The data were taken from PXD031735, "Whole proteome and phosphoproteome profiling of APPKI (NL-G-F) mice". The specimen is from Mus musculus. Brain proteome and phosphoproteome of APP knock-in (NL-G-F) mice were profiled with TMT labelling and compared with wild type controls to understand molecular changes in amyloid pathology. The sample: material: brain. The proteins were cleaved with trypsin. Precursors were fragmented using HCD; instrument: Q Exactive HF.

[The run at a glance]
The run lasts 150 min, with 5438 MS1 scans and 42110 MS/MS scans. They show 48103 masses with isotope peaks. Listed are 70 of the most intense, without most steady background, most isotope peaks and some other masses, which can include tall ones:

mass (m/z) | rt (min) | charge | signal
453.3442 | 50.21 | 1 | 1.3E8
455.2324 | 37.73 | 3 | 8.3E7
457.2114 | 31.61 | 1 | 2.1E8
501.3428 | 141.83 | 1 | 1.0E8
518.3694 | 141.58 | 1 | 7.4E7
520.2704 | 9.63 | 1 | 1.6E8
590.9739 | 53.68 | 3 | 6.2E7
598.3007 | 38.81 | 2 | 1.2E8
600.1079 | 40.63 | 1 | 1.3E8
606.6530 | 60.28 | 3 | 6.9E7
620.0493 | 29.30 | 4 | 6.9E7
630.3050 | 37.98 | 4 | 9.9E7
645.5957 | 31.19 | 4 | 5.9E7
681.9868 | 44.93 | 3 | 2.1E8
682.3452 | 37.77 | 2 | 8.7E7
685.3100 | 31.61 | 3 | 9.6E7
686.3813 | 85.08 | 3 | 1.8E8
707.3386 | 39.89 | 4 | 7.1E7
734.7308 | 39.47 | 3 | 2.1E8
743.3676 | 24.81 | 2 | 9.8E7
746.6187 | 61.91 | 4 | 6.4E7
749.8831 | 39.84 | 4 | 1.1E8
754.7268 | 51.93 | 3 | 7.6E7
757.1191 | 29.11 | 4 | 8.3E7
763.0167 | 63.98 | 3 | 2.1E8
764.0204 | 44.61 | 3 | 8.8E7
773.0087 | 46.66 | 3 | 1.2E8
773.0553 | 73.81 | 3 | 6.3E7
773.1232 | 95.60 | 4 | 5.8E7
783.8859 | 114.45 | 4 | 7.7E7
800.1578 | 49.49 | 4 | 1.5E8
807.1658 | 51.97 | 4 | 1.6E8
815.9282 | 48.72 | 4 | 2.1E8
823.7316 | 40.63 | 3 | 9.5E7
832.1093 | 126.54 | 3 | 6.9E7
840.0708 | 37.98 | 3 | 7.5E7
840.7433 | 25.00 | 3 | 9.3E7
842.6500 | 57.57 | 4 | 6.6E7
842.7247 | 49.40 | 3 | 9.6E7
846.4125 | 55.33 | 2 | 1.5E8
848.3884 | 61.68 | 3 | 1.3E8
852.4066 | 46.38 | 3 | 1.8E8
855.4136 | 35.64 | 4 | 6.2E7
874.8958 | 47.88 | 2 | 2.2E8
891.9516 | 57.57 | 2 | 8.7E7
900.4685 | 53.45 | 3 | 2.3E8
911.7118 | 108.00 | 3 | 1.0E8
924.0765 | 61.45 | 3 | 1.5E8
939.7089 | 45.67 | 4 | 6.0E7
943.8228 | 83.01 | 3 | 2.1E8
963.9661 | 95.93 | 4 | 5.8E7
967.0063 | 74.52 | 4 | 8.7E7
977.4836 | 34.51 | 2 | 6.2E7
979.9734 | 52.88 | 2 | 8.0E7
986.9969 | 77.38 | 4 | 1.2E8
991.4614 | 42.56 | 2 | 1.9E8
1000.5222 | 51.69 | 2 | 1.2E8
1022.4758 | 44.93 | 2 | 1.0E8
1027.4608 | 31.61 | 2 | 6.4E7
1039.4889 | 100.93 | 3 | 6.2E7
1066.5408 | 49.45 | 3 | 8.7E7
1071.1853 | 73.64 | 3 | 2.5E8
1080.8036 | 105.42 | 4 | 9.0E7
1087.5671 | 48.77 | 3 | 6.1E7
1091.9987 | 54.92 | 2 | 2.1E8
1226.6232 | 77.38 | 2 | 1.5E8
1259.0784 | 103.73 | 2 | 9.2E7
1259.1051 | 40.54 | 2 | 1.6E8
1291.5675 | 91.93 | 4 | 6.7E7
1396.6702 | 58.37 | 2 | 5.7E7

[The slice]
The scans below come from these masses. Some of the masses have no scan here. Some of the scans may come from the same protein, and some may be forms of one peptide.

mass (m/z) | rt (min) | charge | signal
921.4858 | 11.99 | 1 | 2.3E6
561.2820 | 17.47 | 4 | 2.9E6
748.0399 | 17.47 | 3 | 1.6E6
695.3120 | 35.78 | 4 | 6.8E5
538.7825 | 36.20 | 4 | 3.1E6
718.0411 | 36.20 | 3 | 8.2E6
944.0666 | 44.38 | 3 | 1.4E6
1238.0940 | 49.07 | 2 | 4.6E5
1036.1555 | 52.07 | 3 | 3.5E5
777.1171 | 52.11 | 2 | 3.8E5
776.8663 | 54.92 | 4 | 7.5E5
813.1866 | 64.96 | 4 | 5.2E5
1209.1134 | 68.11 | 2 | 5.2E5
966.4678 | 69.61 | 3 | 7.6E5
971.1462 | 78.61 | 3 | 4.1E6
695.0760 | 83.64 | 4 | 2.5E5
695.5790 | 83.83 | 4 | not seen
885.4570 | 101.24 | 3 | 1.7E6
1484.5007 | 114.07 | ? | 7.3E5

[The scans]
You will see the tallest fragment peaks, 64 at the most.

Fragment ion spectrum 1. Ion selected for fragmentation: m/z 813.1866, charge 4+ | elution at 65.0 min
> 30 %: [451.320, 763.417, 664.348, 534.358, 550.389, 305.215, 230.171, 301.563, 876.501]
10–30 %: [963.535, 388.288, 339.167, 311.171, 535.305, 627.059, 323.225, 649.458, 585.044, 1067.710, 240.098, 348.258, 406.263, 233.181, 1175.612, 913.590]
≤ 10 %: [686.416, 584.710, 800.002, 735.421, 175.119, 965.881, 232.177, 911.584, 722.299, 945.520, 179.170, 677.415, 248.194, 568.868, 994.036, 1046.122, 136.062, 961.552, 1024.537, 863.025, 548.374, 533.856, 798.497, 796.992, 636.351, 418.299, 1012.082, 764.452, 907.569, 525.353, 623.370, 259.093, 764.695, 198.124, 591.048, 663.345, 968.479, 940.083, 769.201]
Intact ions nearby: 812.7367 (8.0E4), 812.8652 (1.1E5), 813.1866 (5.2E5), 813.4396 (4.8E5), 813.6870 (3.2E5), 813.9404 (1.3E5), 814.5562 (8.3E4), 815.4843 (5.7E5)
Proposed sequence: [TMTpro]-TEEVLSPDGS[Phospho]PSK[TMTpro]S[Phospho]PSK[TMTpro]K[TMTpro] (likely, 75%) / [TMTpro]-TEEVLSPDGSPS[Phospho]K[TMTpro]S[Phospho]PSK[TMTpro]K[TMTpro] (long shot, 20%)
Positional isomers that this scan does not fully resolve.
Fragment matches (top candidate): 259.093 internal EE, 305.215 whole tag, 406.263 b1, 451.320 y1, 525.353 y4-H2O 2+, 534.358 y4 2+, 535.305 b2, 568.868 y5-H3PO4 2+, 636.351 a3, 664.348 b3, 735.421 a4, 763.417 b4, 876.501 b5, 945.520 b6-H2O, 963.535 b6, 968.479 internal PSK[TMTpro]S[Phospho]PS, 1067.710 y4, 1175.612 b8

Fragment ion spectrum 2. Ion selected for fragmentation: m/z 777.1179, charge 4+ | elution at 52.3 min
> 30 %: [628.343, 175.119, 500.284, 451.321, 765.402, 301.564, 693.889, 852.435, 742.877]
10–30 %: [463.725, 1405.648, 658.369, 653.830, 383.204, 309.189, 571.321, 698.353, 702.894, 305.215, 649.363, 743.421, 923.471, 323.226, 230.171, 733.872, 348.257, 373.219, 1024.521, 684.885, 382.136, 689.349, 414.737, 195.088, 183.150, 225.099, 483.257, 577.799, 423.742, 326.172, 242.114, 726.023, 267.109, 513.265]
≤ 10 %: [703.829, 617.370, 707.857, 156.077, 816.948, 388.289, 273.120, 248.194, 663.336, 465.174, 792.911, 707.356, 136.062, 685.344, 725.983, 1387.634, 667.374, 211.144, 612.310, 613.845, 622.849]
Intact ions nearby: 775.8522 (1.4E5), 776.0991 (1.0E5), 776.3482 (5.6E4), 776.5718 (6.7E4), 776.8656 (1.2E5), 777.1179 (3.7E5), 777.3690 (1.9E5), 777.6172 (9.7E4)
Proposed sequence: [TMTpro]-SRS[Phospho]QTPLSTAAVSS[Phospho]QDTASHGAPLDR at M+1 (long shot, 35%) / [TMTpro]-S[Phospho]RSQTPLSTAAVSS[Phospho]QDTASHGAPLDR at M+1 (long shot, 25%) / [TMTpro]-SRS[Phospho]QTPLSTAAVS[Phospho]SQDTASHGAPLDR at M+1 (long shot, 20%) / [TMTpro]-S[Phospho]RSQTPLSTAAVS[Phospho]SQDTASHGAPLDR at M+1 (long shot, 10%)
Positional isomers that this scan does not fully resolve.
Fragment matches (top candidate): 175.119 y1, 183.150 internal PL-CO, 195.088 internal HG, 211.144 internal PL, 225.099 internal SH, 273.120 y2-NH3, 305.215 whole tag, 309.189 b3-H3PO4 2+, 326.172 internal PLD, 373.219 b4-H3PO4 2+, 383.204 y7 2+, 423.742 b5-H3PO4 2+, 463.725 b5-H2O 2+, 483.257 y4-NH3, 500.284 y4, 571.321 y5, 577.799 b7 2+, 612.310 b8-H2O 2+, 617.370 b3-H3PO4, 622.849 b9-H3PO4 2+, 628.343 y6, 658.369 b10-H3PO4 2+, 693.889 b11-H3PO4 2+, 698.353 b10-H2O 2+, 707.356 b10 2+, 707.857 b10 2+ iso1, 733.872 b11-H2O 2+, 742.877 b11 2+, 743.421 b12-H3PO4 2+, 765.402 y7, 852.435 y8, 923.471 y9, 1024.521 y10

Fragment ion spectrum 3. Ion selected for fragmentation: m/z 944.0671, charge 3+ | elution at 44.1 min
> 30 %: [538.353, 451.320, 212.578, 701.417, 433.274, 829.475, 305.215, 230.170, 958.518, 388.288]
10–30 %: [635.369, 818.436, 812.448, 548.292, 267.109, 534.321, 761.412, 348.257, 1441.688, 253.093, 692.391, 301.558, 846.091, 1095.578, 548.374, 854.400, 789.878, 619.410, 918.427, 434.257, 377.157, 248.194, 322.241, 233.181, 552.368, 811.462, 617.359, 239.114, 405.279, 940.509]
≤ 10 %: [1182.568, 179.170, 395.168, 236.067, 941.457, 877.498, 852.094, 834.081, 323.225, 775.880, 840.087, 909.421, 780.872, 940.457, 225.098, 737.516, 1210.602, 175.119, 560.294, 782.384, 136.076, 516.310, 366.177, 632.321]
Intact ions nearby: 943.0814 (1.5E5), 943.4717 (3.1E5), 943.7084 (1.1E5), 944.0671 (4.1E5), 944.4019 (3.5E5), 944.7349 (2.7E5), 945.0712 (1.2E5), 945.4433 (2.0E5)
Proposed sequence: [TMTpro]-QTTGS[Phospho]GS[Phospho]S[Phospho]QELDHEQYSK[TMTpro] (very likely, 95%)
Fragment matches: 136.076 imm(Y), 225.098 internal DH-CO, 239.114 internal HE-CO, 253.093 internal DH, 267.109 internal HE, 305.215 whole tag, 366.177 internal LDH, 377.157 internal HEQ-H2O, 395.168 internal HEQ, 405.279 a1, 433.274 b1, 451.320 y1, 516.310 b2-H2O, 534.321 b2, 538.353 y2, 548.292 y6 2+, 617.359 b3-H2O, 635.369 b3, 692.391 b4, 701.417 y3, 761.412 b5-H3PO4, 782.384 y10-NH3 2+, 811.462 y4-H2O, 812.448 y4-NH3, 818.436 b6-H3PO4, 829.475 y4, 940.509 y5-H2O, 958.518 y5, 1095.578 y6, 1210.602 y7

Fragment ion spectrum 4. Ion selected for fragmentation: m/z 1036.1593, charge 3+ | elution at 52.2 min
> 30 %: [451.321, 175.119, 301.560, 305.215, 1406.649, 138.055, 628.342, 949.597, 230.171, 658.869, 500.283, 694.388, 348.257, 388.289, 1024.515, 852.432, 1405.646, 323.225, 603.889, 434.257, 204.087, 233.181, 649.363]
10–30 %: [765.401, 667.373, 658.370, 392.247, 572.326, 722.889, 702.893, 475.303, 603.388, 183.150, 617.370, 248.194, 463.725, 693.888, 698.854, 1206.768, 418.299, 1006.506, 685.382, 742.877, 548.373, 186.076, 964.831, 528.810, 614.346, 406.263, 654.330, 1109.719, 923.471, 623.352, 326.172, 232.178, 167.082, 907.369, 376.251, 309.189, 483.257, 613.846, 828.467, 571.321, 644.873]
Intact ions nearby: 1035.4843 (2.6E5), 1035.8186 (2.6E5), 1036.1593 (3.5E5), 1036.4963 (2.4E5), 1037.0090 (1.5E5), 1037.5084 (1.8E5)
Proposed sequence: [TMTpro]-SRS[Phospho]QTPLSTAAVSS[Phospho]QDTASHGAPLDR at M+2 (toss-up, 50%) / [TMTpro]-SRS[Phospho]QTPLSTAAVS[Phospho]SQDTASHGAPLDR at M+2 (long shot, 10%) / [TMTpro]-SRS[Phospho]QTPLSTAAVSSQDT[Phospho]ASHGAPLDR at M+2 (long shot, 10%) / [TMTpro]-SRSQT[Phospho]PLSTAAVSS[Phospho]QDTASHGAPLDR at M+2 (long shot, 10%)
Positional isomers that this scan does not fully resolve.
Fragment matches (top candidate): 175.119 y1, 305.215 whole tag, 309.189 b3-H3PO4 2+, 326.172 internal PLD, 392.247 b1, 463.725 b5-H2O 2+, 483.257 y4-NH3, 500.283 y4, 528.810 b7-H3PO4 2+, 571.321 y5, 572.326 b8-H3PO4 2+, 617.370 b3-H3PO4, 628.342 y6, 658.370 b10-H3PO4 2+, 658.869 b10-H3PO4 2+ iso1, 693.888 b11-H3PO4 2+, 694.388 b11-H3PO4 2+ iso1, 742.877 b11 2+, 765.401 y7, 852.432 y8, 923.471 y9, 1006.506 y10-H2O, 1024.515 y10

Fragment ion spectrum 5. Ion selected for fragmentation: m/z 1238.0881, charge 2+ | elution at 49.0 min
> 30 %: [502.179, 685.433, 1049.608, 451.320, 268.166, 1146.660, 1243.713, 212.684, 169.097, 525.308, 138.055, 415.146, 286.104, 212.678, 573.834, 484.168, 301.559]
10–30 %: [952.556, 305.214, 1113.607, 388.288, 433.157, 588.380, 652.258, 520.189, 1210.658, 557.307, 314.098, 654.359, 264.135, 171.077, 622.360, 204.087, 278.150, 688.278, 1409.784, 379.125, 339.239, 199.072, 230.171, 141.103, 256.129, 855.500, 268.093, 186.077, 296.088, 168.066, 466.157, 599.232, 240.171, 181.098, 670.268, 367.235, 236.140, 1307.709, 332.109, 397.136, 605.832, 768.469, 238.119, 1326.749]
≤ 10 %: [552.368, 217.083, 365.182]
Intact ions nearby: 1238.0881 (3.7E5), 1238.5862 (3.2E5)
Proposed sequence: [Acetyl]-SSDTSPAVVTT[Phospho]PPPPSM[Oxidation]PHK[TMTpro] (likely, 65%) / [Acetyl]-SSDTSPAVVT[Phospho]TPPPPSM[Oxidation]PHK[TMTpro] (long shot, 25%)
Positional isomers that this scan does not fully resolve.
Fragment matches (top candidate): 199.072 b2-H2O, 217.083 b2, 238.119 internal SPA-H2O, 256.129 internal SPA, 268.166 internal PAV, 305.214 whole tag, 314.098 b3-H2O, 332.109 b3, 367.235 internal PAVV, 415.146 b4-H2O, 433.157 b4, 451.320 y1, 502.179 b5-H2O, 520.189 b5, 588.380 y2, 599.232 b6-H2O, 670.268 b7-H2O, 685.433 y3, 688.278 b7, 768.469 y4-CH4SO, 855.500 y5-CH4SO, 952.556 y6-CH4SO, 1049.608 y7-CH4SO, 1113.607 y7, 1146.660 y8-CH4SO, 1210.658 y8, 1243.713 y9-CH4SO, 1307.709 y9

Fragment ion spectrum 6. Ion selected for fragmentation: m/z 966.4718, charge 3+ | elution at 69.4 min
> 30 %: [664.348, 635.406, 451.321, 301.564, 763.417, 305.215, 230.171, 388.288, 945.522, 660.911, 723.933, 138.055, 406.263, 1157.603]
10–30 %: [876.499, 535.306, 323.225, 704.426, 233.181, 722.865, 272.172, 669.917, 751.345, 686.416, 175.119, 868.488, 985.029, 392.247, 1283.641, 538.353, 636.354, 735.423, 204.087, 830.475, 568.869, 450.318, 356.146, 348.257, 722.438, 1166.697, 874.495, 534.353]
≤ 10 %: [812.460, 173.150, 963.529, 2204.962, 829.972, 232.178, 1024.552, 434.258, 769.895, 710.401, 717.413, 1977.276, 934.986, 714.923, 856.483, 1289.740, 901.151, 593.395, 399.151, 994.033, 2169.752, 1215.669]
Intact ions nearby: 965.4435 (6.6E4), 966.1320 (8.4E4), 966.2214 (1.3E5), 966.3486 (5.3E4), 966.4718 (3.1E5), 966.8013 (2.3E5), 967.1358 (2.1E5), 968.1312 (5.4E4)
Proposed sequence: [TMTpro]-TEEVLS[Phospho]PDGS[Phospho]PSK[TMTpro]S[Phospho]PSK[TMTpro] (very likely, 85%) / [TMTpro]-TEEVLS[Phospho]PDGS[Phospho]PS[Phospho]K[TMTpro]SPSK[TMTpro] (long shot, 10%)
Positional isomers that this scan does not fully resolve.
Fragment matches (top candidate): 305.215 whole tag, 406.263 b1, 451.321 y1, 535.306 b2, 538.353 y2, 568.869 y5-H3PO4 2+, 635.406 y3, 636.354 a3, 660.911 y7-H3PO4 2+, 664.348 b3, 704.426 y4-H3PO4, 735.423 a4, 763.417 b4, 876.499 b5, 945.522 b6-H3PO4, 1157.603 b8-H3PO4

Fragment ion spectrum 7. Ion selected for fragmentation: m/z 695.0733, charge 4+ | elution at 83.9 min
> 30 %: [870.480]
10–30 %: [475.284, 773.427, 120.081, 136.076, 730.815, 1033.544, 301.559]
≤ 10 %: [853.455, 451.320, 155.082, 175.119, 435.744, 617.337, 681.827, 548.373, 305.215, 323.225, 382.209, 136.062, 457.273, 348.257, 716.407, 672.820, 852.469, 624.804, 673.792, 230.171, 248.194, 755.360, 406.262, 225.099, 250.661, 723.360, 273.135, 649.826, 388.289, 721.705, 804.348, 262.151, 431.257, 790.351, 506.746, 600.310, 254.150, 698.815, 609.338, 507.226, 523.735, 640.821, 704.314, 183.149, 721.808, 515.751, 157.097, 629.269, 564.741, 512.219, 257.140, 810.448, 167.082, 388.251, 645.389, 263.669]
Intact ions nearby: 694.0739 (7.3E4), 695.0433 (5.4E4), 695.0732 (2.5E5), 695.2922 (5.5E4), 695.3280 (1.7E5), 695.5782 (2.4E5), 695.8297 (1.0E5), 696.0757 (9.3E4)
Proposed sequence: [TMTpro]-TS[Phospho]PM[Oxidation]SHSFANFHYPGVQNLSR (likely, 70%) / [TMTpro]-TSPM[Oxidation]SHS[Phospho]FANFHYPGVQNLSR (long shot, 10%) / [TMTpro]-TSPM[Oxidation]S[Phospho]HSFANFHYPGVQNLSR (long shot, 5%)
Positional isomers that this scan does not fully resolve.
Fragment matches (top candidate): 120.081 imm(F), 136.076 imm(Y), 155.082 internal PG, 157.097 internal GV, 175.119 y1, 225.099 internal SH, 254.150 internal PGV, 262.151 y2, 305.215 whole tag, 382.209 internal PGVQ, 406.262 b1, 435.744 y8 2+, 475.284 b2-H3PO4, 512.219 b6-H2O 2+, 515.751 b7-H3PO4 2+, 564.741 b7 2+, 600.310 y5-NH3, 609.338 internal PGVQNL, 617.337 y5, 624.804 b9-H3PO4 2+, 629.269 b8-H2O 2+, 673.792 b9 2+, 681.827 b10-H3PO4 2+, 716.407 y6, 721.808 b10-H2O 2+, 730.815 b10 2+, 755.360 b11-H3PO4 2+, 773.427 y7, 804.348 b11 2+, 852.469 y8-H2O, 853.455 y8-NH3, 870.480 y8, 1033.544 y9

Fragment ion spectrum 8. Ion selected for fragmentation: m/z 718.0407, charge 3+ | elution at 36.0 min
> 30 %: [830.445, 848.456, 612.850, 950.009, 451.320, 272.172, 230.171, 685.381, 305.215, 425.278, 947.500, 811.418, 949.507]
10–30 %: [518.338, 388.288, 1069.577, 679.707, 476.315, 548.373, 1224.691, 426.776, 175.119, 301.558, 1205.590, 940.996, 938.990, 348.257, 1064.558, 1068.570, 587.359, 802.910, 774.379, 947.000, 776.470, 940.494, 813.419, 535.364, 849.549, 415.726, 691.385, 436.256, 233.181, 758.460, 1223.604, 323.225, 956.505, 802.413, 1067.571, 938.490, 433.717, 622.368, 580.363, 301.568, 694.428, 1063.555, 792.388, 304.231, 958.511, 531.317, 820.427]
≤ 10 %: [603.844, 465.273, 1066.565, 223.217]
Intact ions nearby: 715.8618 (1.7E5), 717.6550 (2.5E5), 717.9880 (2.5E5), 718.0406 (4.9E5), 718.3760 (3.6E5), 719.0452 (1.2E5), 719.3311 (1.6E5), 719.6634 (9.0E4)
Proposed sequence: [TMTpro]-GRS[Phospho]QDYPDRLEK[TMTpro] (near certain, 99%)
Fragment matches: 305.215 whole tag, 415.726 b5-H3PO4 2+, 425.278 y4 2+, 451.320 y1, 518.338 b2, 531.317 y6 2+, 580.363 y2, 587.359 b3-H3PO4, 603.844 y7-H2O 2+, 612.850 y7 2+, 685.381 precursor-H3PO4 3+, 802.413 b11-H3PO4 2+, 802.910 b11-H3PO4 2+ iso1, 830.445 b5-H3PO4, 849.549 y4, 1205.590 b8-H3PO4, 1224.691 y7

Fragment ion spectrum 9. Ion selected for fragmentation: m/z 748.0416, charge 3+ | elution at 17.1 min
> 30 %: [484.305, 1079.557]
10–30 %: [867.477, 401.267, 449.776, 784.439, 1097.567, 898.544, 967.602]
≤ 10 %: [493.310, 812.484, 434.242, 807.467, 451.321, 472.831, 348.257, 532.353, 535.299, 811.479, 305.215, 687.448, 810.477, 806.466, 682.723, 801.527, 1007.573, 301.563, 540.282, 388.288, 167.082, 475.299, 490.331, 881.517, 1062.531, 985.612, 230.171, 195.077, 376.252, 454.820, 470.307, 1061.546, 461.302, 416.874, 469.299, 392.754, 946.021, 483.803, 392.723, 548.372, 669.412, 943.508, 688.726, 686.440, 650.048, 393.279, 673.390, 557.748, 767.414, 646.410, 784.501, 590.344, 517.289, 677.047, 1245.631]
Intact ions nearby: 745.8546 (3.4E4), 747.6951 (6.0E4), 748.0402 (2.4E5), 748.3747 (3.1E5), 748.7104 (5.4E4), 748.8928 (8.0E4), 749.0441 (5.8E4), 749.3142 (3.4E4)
Proposed sequence: [TMTpro]-ARHDT[Phospho]PDPS[Phospho]PPRK[TMTpro] (near certain, 99%)
Fragment matches: 305.215 whole tag, 348.257 a1, 376.252 b1, 392.723 b4 2+, 392.754 y4-NH3 2+, 401.267 y4 2+, 434.242 b5-H3PO4 2+, 451.321 y1, 484.305 y6-H3PO4 2+, 532.353 b2, 540.282 b7-H3PO4 2+, 590.344 y8-H3PO4 2+, 669.412 b3, 687.448 y3-NH3, 767.414 b4-NH3, 784.439 b4, 784.501 y4-NH3, 801.527 y4, 867.477 b5-H3PO4, 967.602 y6-H3PO4, 1079.557 b7-H3PO4

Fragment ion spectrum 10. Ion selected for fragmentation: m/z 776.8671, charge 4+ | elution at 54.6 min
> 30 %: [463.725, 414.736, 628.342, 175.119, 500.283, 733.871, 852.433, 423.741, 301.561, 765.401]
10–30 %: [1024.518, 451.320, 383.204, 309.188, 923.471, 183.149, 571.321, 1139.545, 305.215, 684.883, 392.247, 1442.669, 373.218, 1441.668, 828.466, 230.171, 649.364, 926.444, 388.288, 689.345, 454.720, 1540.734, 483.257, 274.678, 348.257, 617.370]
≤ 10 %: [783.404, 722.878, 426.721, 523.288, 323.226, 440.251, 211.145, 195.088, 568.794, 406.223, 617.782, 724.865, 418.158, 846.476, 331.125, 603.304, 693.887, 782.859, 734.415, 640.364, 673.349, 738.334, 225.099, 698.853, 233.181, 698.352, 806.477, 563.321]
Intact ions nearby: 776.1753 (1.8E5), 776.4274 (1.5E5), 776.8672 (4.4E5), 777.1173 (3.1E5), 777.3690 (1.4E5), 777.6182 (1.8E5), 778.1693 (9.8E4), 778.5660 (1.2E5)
Proposed sequence: [TMTpro]-SRS[Phospho]QT[Phospho]PLSTAAVSSQDTASHGAPLDR (very likely, 95%)
Fragment matches: 175.119 y1, 183.149 internal PL-CO, 195.088 internal HG, 211.145 internal PL, 225.099 internal SH, 274.678 b2 2+, 305.215 whole tag, 309.188 b3-H3PO4 2+, 331.125 internal SQD, 373.218 b4-H3PO4 2+, 383.204 y7 2+, 392.247 b1, 418.158 internal SSQD, 426.721 y8 2+, 463.725 b5-H3PO4 2+, 483.257 y4-NH3, 500.283 y4, 568.794 b7-H3PO4 2+, 571.321 y5, 617.370 b3-H3PO4, 617.782 b7 2+, 628.342 y6, 698.352 b10-H3PO4 2+, 698.853 b10-H3PO4 2+ iso1, 733.871 b11-H3PO4 2+, 738.334 b10-H2O 2+, 765.401 y7, 782.859 b11 2+, 783.404 b12-H3PO4 2+, 852.433 y8, 923.471 y9, 926.444 b5-H3PO4, 1024.518 y10, 1139.545 y11, 1441.668 y14, 1442.669 y14 iso1, 1540.734 y15

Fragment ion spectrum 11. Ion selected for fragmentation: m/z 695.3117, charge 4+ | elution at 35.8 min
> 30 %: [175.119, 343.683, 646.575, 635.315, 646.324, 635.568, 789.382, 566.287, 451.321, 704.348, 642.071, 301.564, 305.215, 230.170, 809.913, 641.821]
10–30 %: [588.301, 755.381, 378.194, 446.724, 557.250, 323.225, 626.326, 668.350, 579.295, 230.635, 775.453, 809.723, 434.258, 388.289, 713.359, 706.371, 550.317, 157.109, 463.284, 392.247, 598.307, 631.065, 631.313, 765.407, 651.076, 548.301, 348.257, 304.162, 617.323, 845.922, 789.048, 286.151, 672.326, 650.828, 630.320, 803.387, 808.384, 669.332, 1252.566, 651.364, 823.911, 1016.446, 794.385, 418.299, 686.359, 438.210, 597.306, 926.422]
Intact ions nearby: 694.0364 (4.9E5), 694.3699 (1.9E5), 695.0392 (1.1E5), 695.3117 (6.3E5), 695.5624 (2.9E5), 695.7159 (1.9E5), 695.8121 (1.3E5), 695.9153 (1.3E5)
Proposed sequence: [TMTpro]-SASTN[Deamidated]C[Carbamidomethyl]LRPDT[Phospho]SLHS[Phospho]PERER (very likely, 90%)
Fragment matches: 157.109 y1-H2O, 175.119 y1, 230.635 y3 2+, 286.151 y2-H2O, 304.162 y2, 305.215 whole tag, 343.683 y5 2+, 378.194 y6-H3PO4 2+, 392.247 b1, 446.724 y7-H3PO4 2+, 463.284 b2, 550.317 b3, 598.307 b8 2+, 651.364 b4, 668.350 y5-H2O, 669.332 y5-NH3, 686.359 y5, 704.348 b10 2+, 755.381 y6-H3PO4, 789.382 b12-H3PO4 2+, 845.922 b13-H3PO4 2+, 926.422 b6

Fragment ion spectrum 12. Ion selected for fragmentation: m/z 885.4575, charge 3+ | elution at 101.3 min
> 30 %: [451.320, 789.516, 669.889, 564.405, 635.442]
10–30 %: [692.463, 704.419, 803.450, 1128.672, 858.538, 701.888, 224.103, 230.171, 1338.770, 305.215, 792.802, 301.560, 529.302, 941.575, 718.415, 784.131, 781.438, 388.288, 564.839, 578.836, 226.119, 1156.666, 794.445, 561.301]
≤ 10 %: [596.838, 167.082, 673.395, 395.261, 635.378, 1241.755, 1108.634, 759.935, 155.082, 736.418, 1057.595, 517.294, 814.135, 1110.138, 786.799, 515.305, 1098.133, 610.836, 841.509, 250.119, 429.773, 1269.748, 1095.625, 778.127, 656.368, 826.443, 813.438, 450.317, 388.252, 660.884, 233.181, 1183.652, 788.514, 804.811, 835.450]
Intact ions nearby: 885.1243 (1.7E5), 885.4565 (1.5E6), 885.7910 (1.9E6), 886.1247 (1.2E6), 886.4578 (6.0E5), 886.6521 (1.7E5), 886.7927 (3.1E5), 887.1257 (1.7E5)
Proposed sequence: [TMTpro]-M[Oxidation]ERPSISVIS[Phospho]PTS[Phospho]PGALK[TMTpro] (near certain, 98%)
Fragment matches: 226.119 internal PGA, 305.215 whole tag, 395.261 y5 2+, 429.773 y6-H3PO4 2+, 451.320 y1, 517.294 b2-CH4SO, 561.301 b7 2+, 564.405 y2, 610.836 b8 2+, 635.442 y3, 673.395 b3-CH4SO, 692.463 y4, 701.888 b10-H3PO4 2+, 789.516 y5, 858.538 y6-H3PO4, 1057.595 b7-CH4SO, 1156.666 b8-CH4SO, 1269.748 b9-CH4SO

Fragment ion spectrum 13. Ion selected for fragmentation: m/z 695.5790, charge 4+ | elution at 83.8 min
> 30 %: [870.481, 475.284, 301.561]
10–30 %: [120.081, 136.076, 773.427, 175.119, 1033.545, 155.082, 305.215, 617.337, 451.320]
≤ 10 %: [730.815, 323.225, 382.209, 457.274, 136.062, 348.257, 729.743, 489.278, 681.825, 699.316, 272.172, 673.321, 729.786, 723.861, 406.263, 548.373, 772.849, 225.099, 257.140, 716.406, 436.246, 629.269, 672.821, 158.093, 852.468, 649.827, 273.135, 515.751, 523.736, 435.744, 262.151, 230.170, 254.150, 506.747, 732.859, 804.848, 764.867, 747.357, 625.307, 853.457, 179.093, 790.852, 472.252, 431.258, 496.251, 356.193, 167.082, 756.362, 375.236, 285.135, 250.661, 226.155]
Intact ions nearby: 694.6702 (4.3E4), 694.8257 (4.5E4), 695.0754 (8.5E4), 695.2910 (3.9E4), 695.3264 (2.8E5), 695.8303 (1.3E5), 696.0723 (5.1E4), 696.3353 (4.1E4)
Proposed sequence: [TMTpro]-TS[Phospho]PM[Oxidation]SHSFANFHYPGVQNLSR at M+2 (very likely, 85%) / [TMTpro]-TSPM[Oxidation]SHS[Phospho]FANFHYPGVQNLSR at M+2 (long shot, 5%) / [TMTpro]-TSPM[Oxidation]S[Phospho]HSFANFHYPGVQNLSR at M+2 (long shot, 5%)
Positional isomers that this scan does not fully resolve.
Fragment matches (top candidate): 120.081 imm(F), 136.076 imm(Y), 155.082 internal PG, 158.093 y1-NH3, 175.119 y1, 225.099 internal SH, 254.150 internal PGV, 257.140 internal FH-CO, 262.151 y2, 285.135 internal FH, 305.215 whole tag, 356.193 internal QNL, 375.236 y3, 382.209 internal PGVQ, 406.263 b1, 435.744 y8 2+, 436.246 y8 2+ iso1, 472.252 y4-NH3, 475.284 b2-H3PO4, 489.278 y4, 496.251 internal PGVQN, 515.751 b7-H3PO4 2+, 617.337 y5, 625.307 y16 3+, 629.269 b8-H2O 2+, 681.825 b10-H3PO4 2+, 716.406 y6, 730.815 b10 2+, 773.427 y7, 852.468 y8-H2O, 853.457 y8-NH3, 870.481 y8, 1033.545 y9

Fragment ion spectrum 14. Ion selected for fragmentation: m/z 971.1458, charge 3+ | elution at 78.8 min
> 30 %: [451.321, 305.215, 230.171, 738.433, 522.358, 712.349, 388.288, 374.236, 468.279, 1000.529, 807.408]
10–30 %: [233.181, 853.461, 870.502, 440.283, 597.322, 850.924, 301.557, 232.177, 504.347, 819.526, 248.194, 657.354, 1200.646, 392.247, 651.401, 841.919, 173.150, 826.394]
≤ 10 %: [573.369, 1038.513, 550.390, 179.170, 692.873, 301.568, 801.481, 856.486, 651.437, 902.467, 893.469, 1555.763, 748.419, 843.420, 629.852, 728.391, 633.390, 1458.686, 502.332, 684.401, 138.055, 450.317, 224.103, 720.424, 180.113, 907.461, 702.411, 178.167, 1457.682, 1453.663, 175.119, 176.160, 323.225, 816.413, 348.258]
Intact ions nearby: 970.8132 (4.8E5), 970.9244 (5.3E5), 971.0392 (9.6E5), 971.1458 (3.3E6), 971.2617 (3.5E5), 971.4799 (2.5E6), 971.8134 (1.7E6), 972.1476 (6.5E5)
Proposed sequence: [TMTpro]-YEDNK[TMTpro]GS[Phospho]NDSIFDSEAK[TMTpro] (near certain, 99%)
Fragment matches: 305.215 whole tag, 440.283 a1, 451.321 y1, 468.279 b1, 504.347 y2-H2O, 522.358 y2, 597.322 b2, 629.852 b5 2+, 633.390 y3-H2O, 651.401 y3, 692.873 b7-H3PO4 2+, 712.349 b3, 720.424 y4-H2O, 738.433 y4, 807.408 b9-H3PO4 2+, 826.394 b4, 850.924 b10-H3PO4 2+, 853.461 y5, 907.461 b11-H3PO4 2+, 1000.529 y6, 1038.513 b13-H3PO4 2+, 1200.646 y8, 1555.763 y12-H3PO4

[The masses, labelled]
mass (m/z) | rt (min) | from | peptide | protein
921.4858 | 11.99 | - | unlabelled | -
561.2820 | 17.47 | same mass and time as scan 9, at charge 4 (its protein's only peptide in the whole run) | [TMTpro]-ARHDT[Phospho]PDPS[Phospho]PPRK[TMTpro] | Bud13 (rests on one peptide)
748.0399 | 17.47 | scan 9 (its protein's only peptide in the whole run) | [TMTpro]-ARHDT[Phospho]PDPS[Phospho]PPRK[TMTpro] | Bud13 (rests on one peptide)
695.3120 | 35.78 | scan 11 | [TMTpro]-SASTN[Deamidated]C[Carbamidomethyl]LRPDT[Phospho]SLHS[Phospho]PERER | Rims1
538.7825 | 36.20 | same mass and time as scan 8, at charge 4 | [TMTpro]-GRS[Phospho]QDYPDRLEK[TMTpro] | Rims1
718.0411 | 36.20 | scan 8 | [TMTpro]-GRS[Phospho]QDYPDRLEK[TMTpro] | Rims1
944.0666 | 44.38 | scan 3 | [TMTpro]-QTTGS[Phospho]GS[Phospho]S[Phospho]QELDHEQYSK[TMTpro] | Rims1
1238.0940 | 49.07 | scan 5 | [Acetyl]-SSDTSPAVVTT[Phospho]PPPPSM[Oxidation]PHK[TMTpro] (site uncertain) | Add3
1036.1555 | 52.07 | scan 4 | [TMTpro]-SRS[Phospho]QTPLSTAAVSS[Phospho]QDTASHGAPLDR at M+2 (site uncertain) | Rims1
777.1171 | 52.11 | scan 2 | [TMTpro]-SRS[Phospho]QTPLSTAAVSS[Phospho]QDTASHGAPLDR at M+1 (site uncertain) | Rims1
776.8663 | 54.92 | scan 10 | [TMTpro]-SRS[Phospho]QT[Phospho]PLSTAAVSSQDTASHGAPLDR | Rims1
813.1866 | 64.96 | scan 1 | [TMTpro]-TEEVLSPDGS[Phospho]PSK[TMTpro]S[Phospho]PSK[TMTpro]K[TMTpro] (site uncertain) | Add3
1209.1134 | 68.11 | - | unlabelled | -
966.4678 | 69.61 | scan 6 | [TMTpro]-TEEVLS[Phospho]PDGS[Phospho]PSK[TMTpro]S[Phospho]PSK[TMTpro] (site uncertain) | Add3
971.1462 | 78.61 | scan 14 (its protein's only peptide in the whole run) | [TMTpro]-YEDNK[TMTpro]GS[Phospho]NDSIFDSEAK[TMTpro] | Pitpnc1 (rests on one peptide)
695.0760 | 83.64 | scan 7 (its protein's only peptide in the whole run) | [TMTpro]-TS[Phospho]PM[Oxidation]SHSFANFHYPGVQNLSR (site uncertain) | Wdr47 (rests on one peptide)
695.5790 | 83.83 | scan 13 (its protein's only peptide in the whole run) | [TMTpro]-TS[Phospho]PM[Oxidation]SHSFANFHYPGVQNLSR at M+2 (site uncertain) | Wdr47 (rests on one peptide)
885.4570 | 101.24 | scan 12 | [TMTpro]-M[Oxidation]ERPSISVIS[Phospho]PTS[Phospho]PGALK[TMTpro] | Rims1
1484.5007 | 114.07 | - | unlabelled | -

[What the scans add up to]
- Scans 1, 5 and 6: 3 peptides of Gamma-adducin (Add3, Q9QYB5). These scans cover residues 2-21 and 668-685 of its 706 residues.
- Scans 2, 3, 4, 8, 10, 11 and 12: 5 peptides of Regulating synaptic membrane exocytosis protein 1 (Rims1, Q99NE5). These scans cover residues 239-264, 344-355, 554-571, 885-904 and 1075-1092 of its 1463 residues.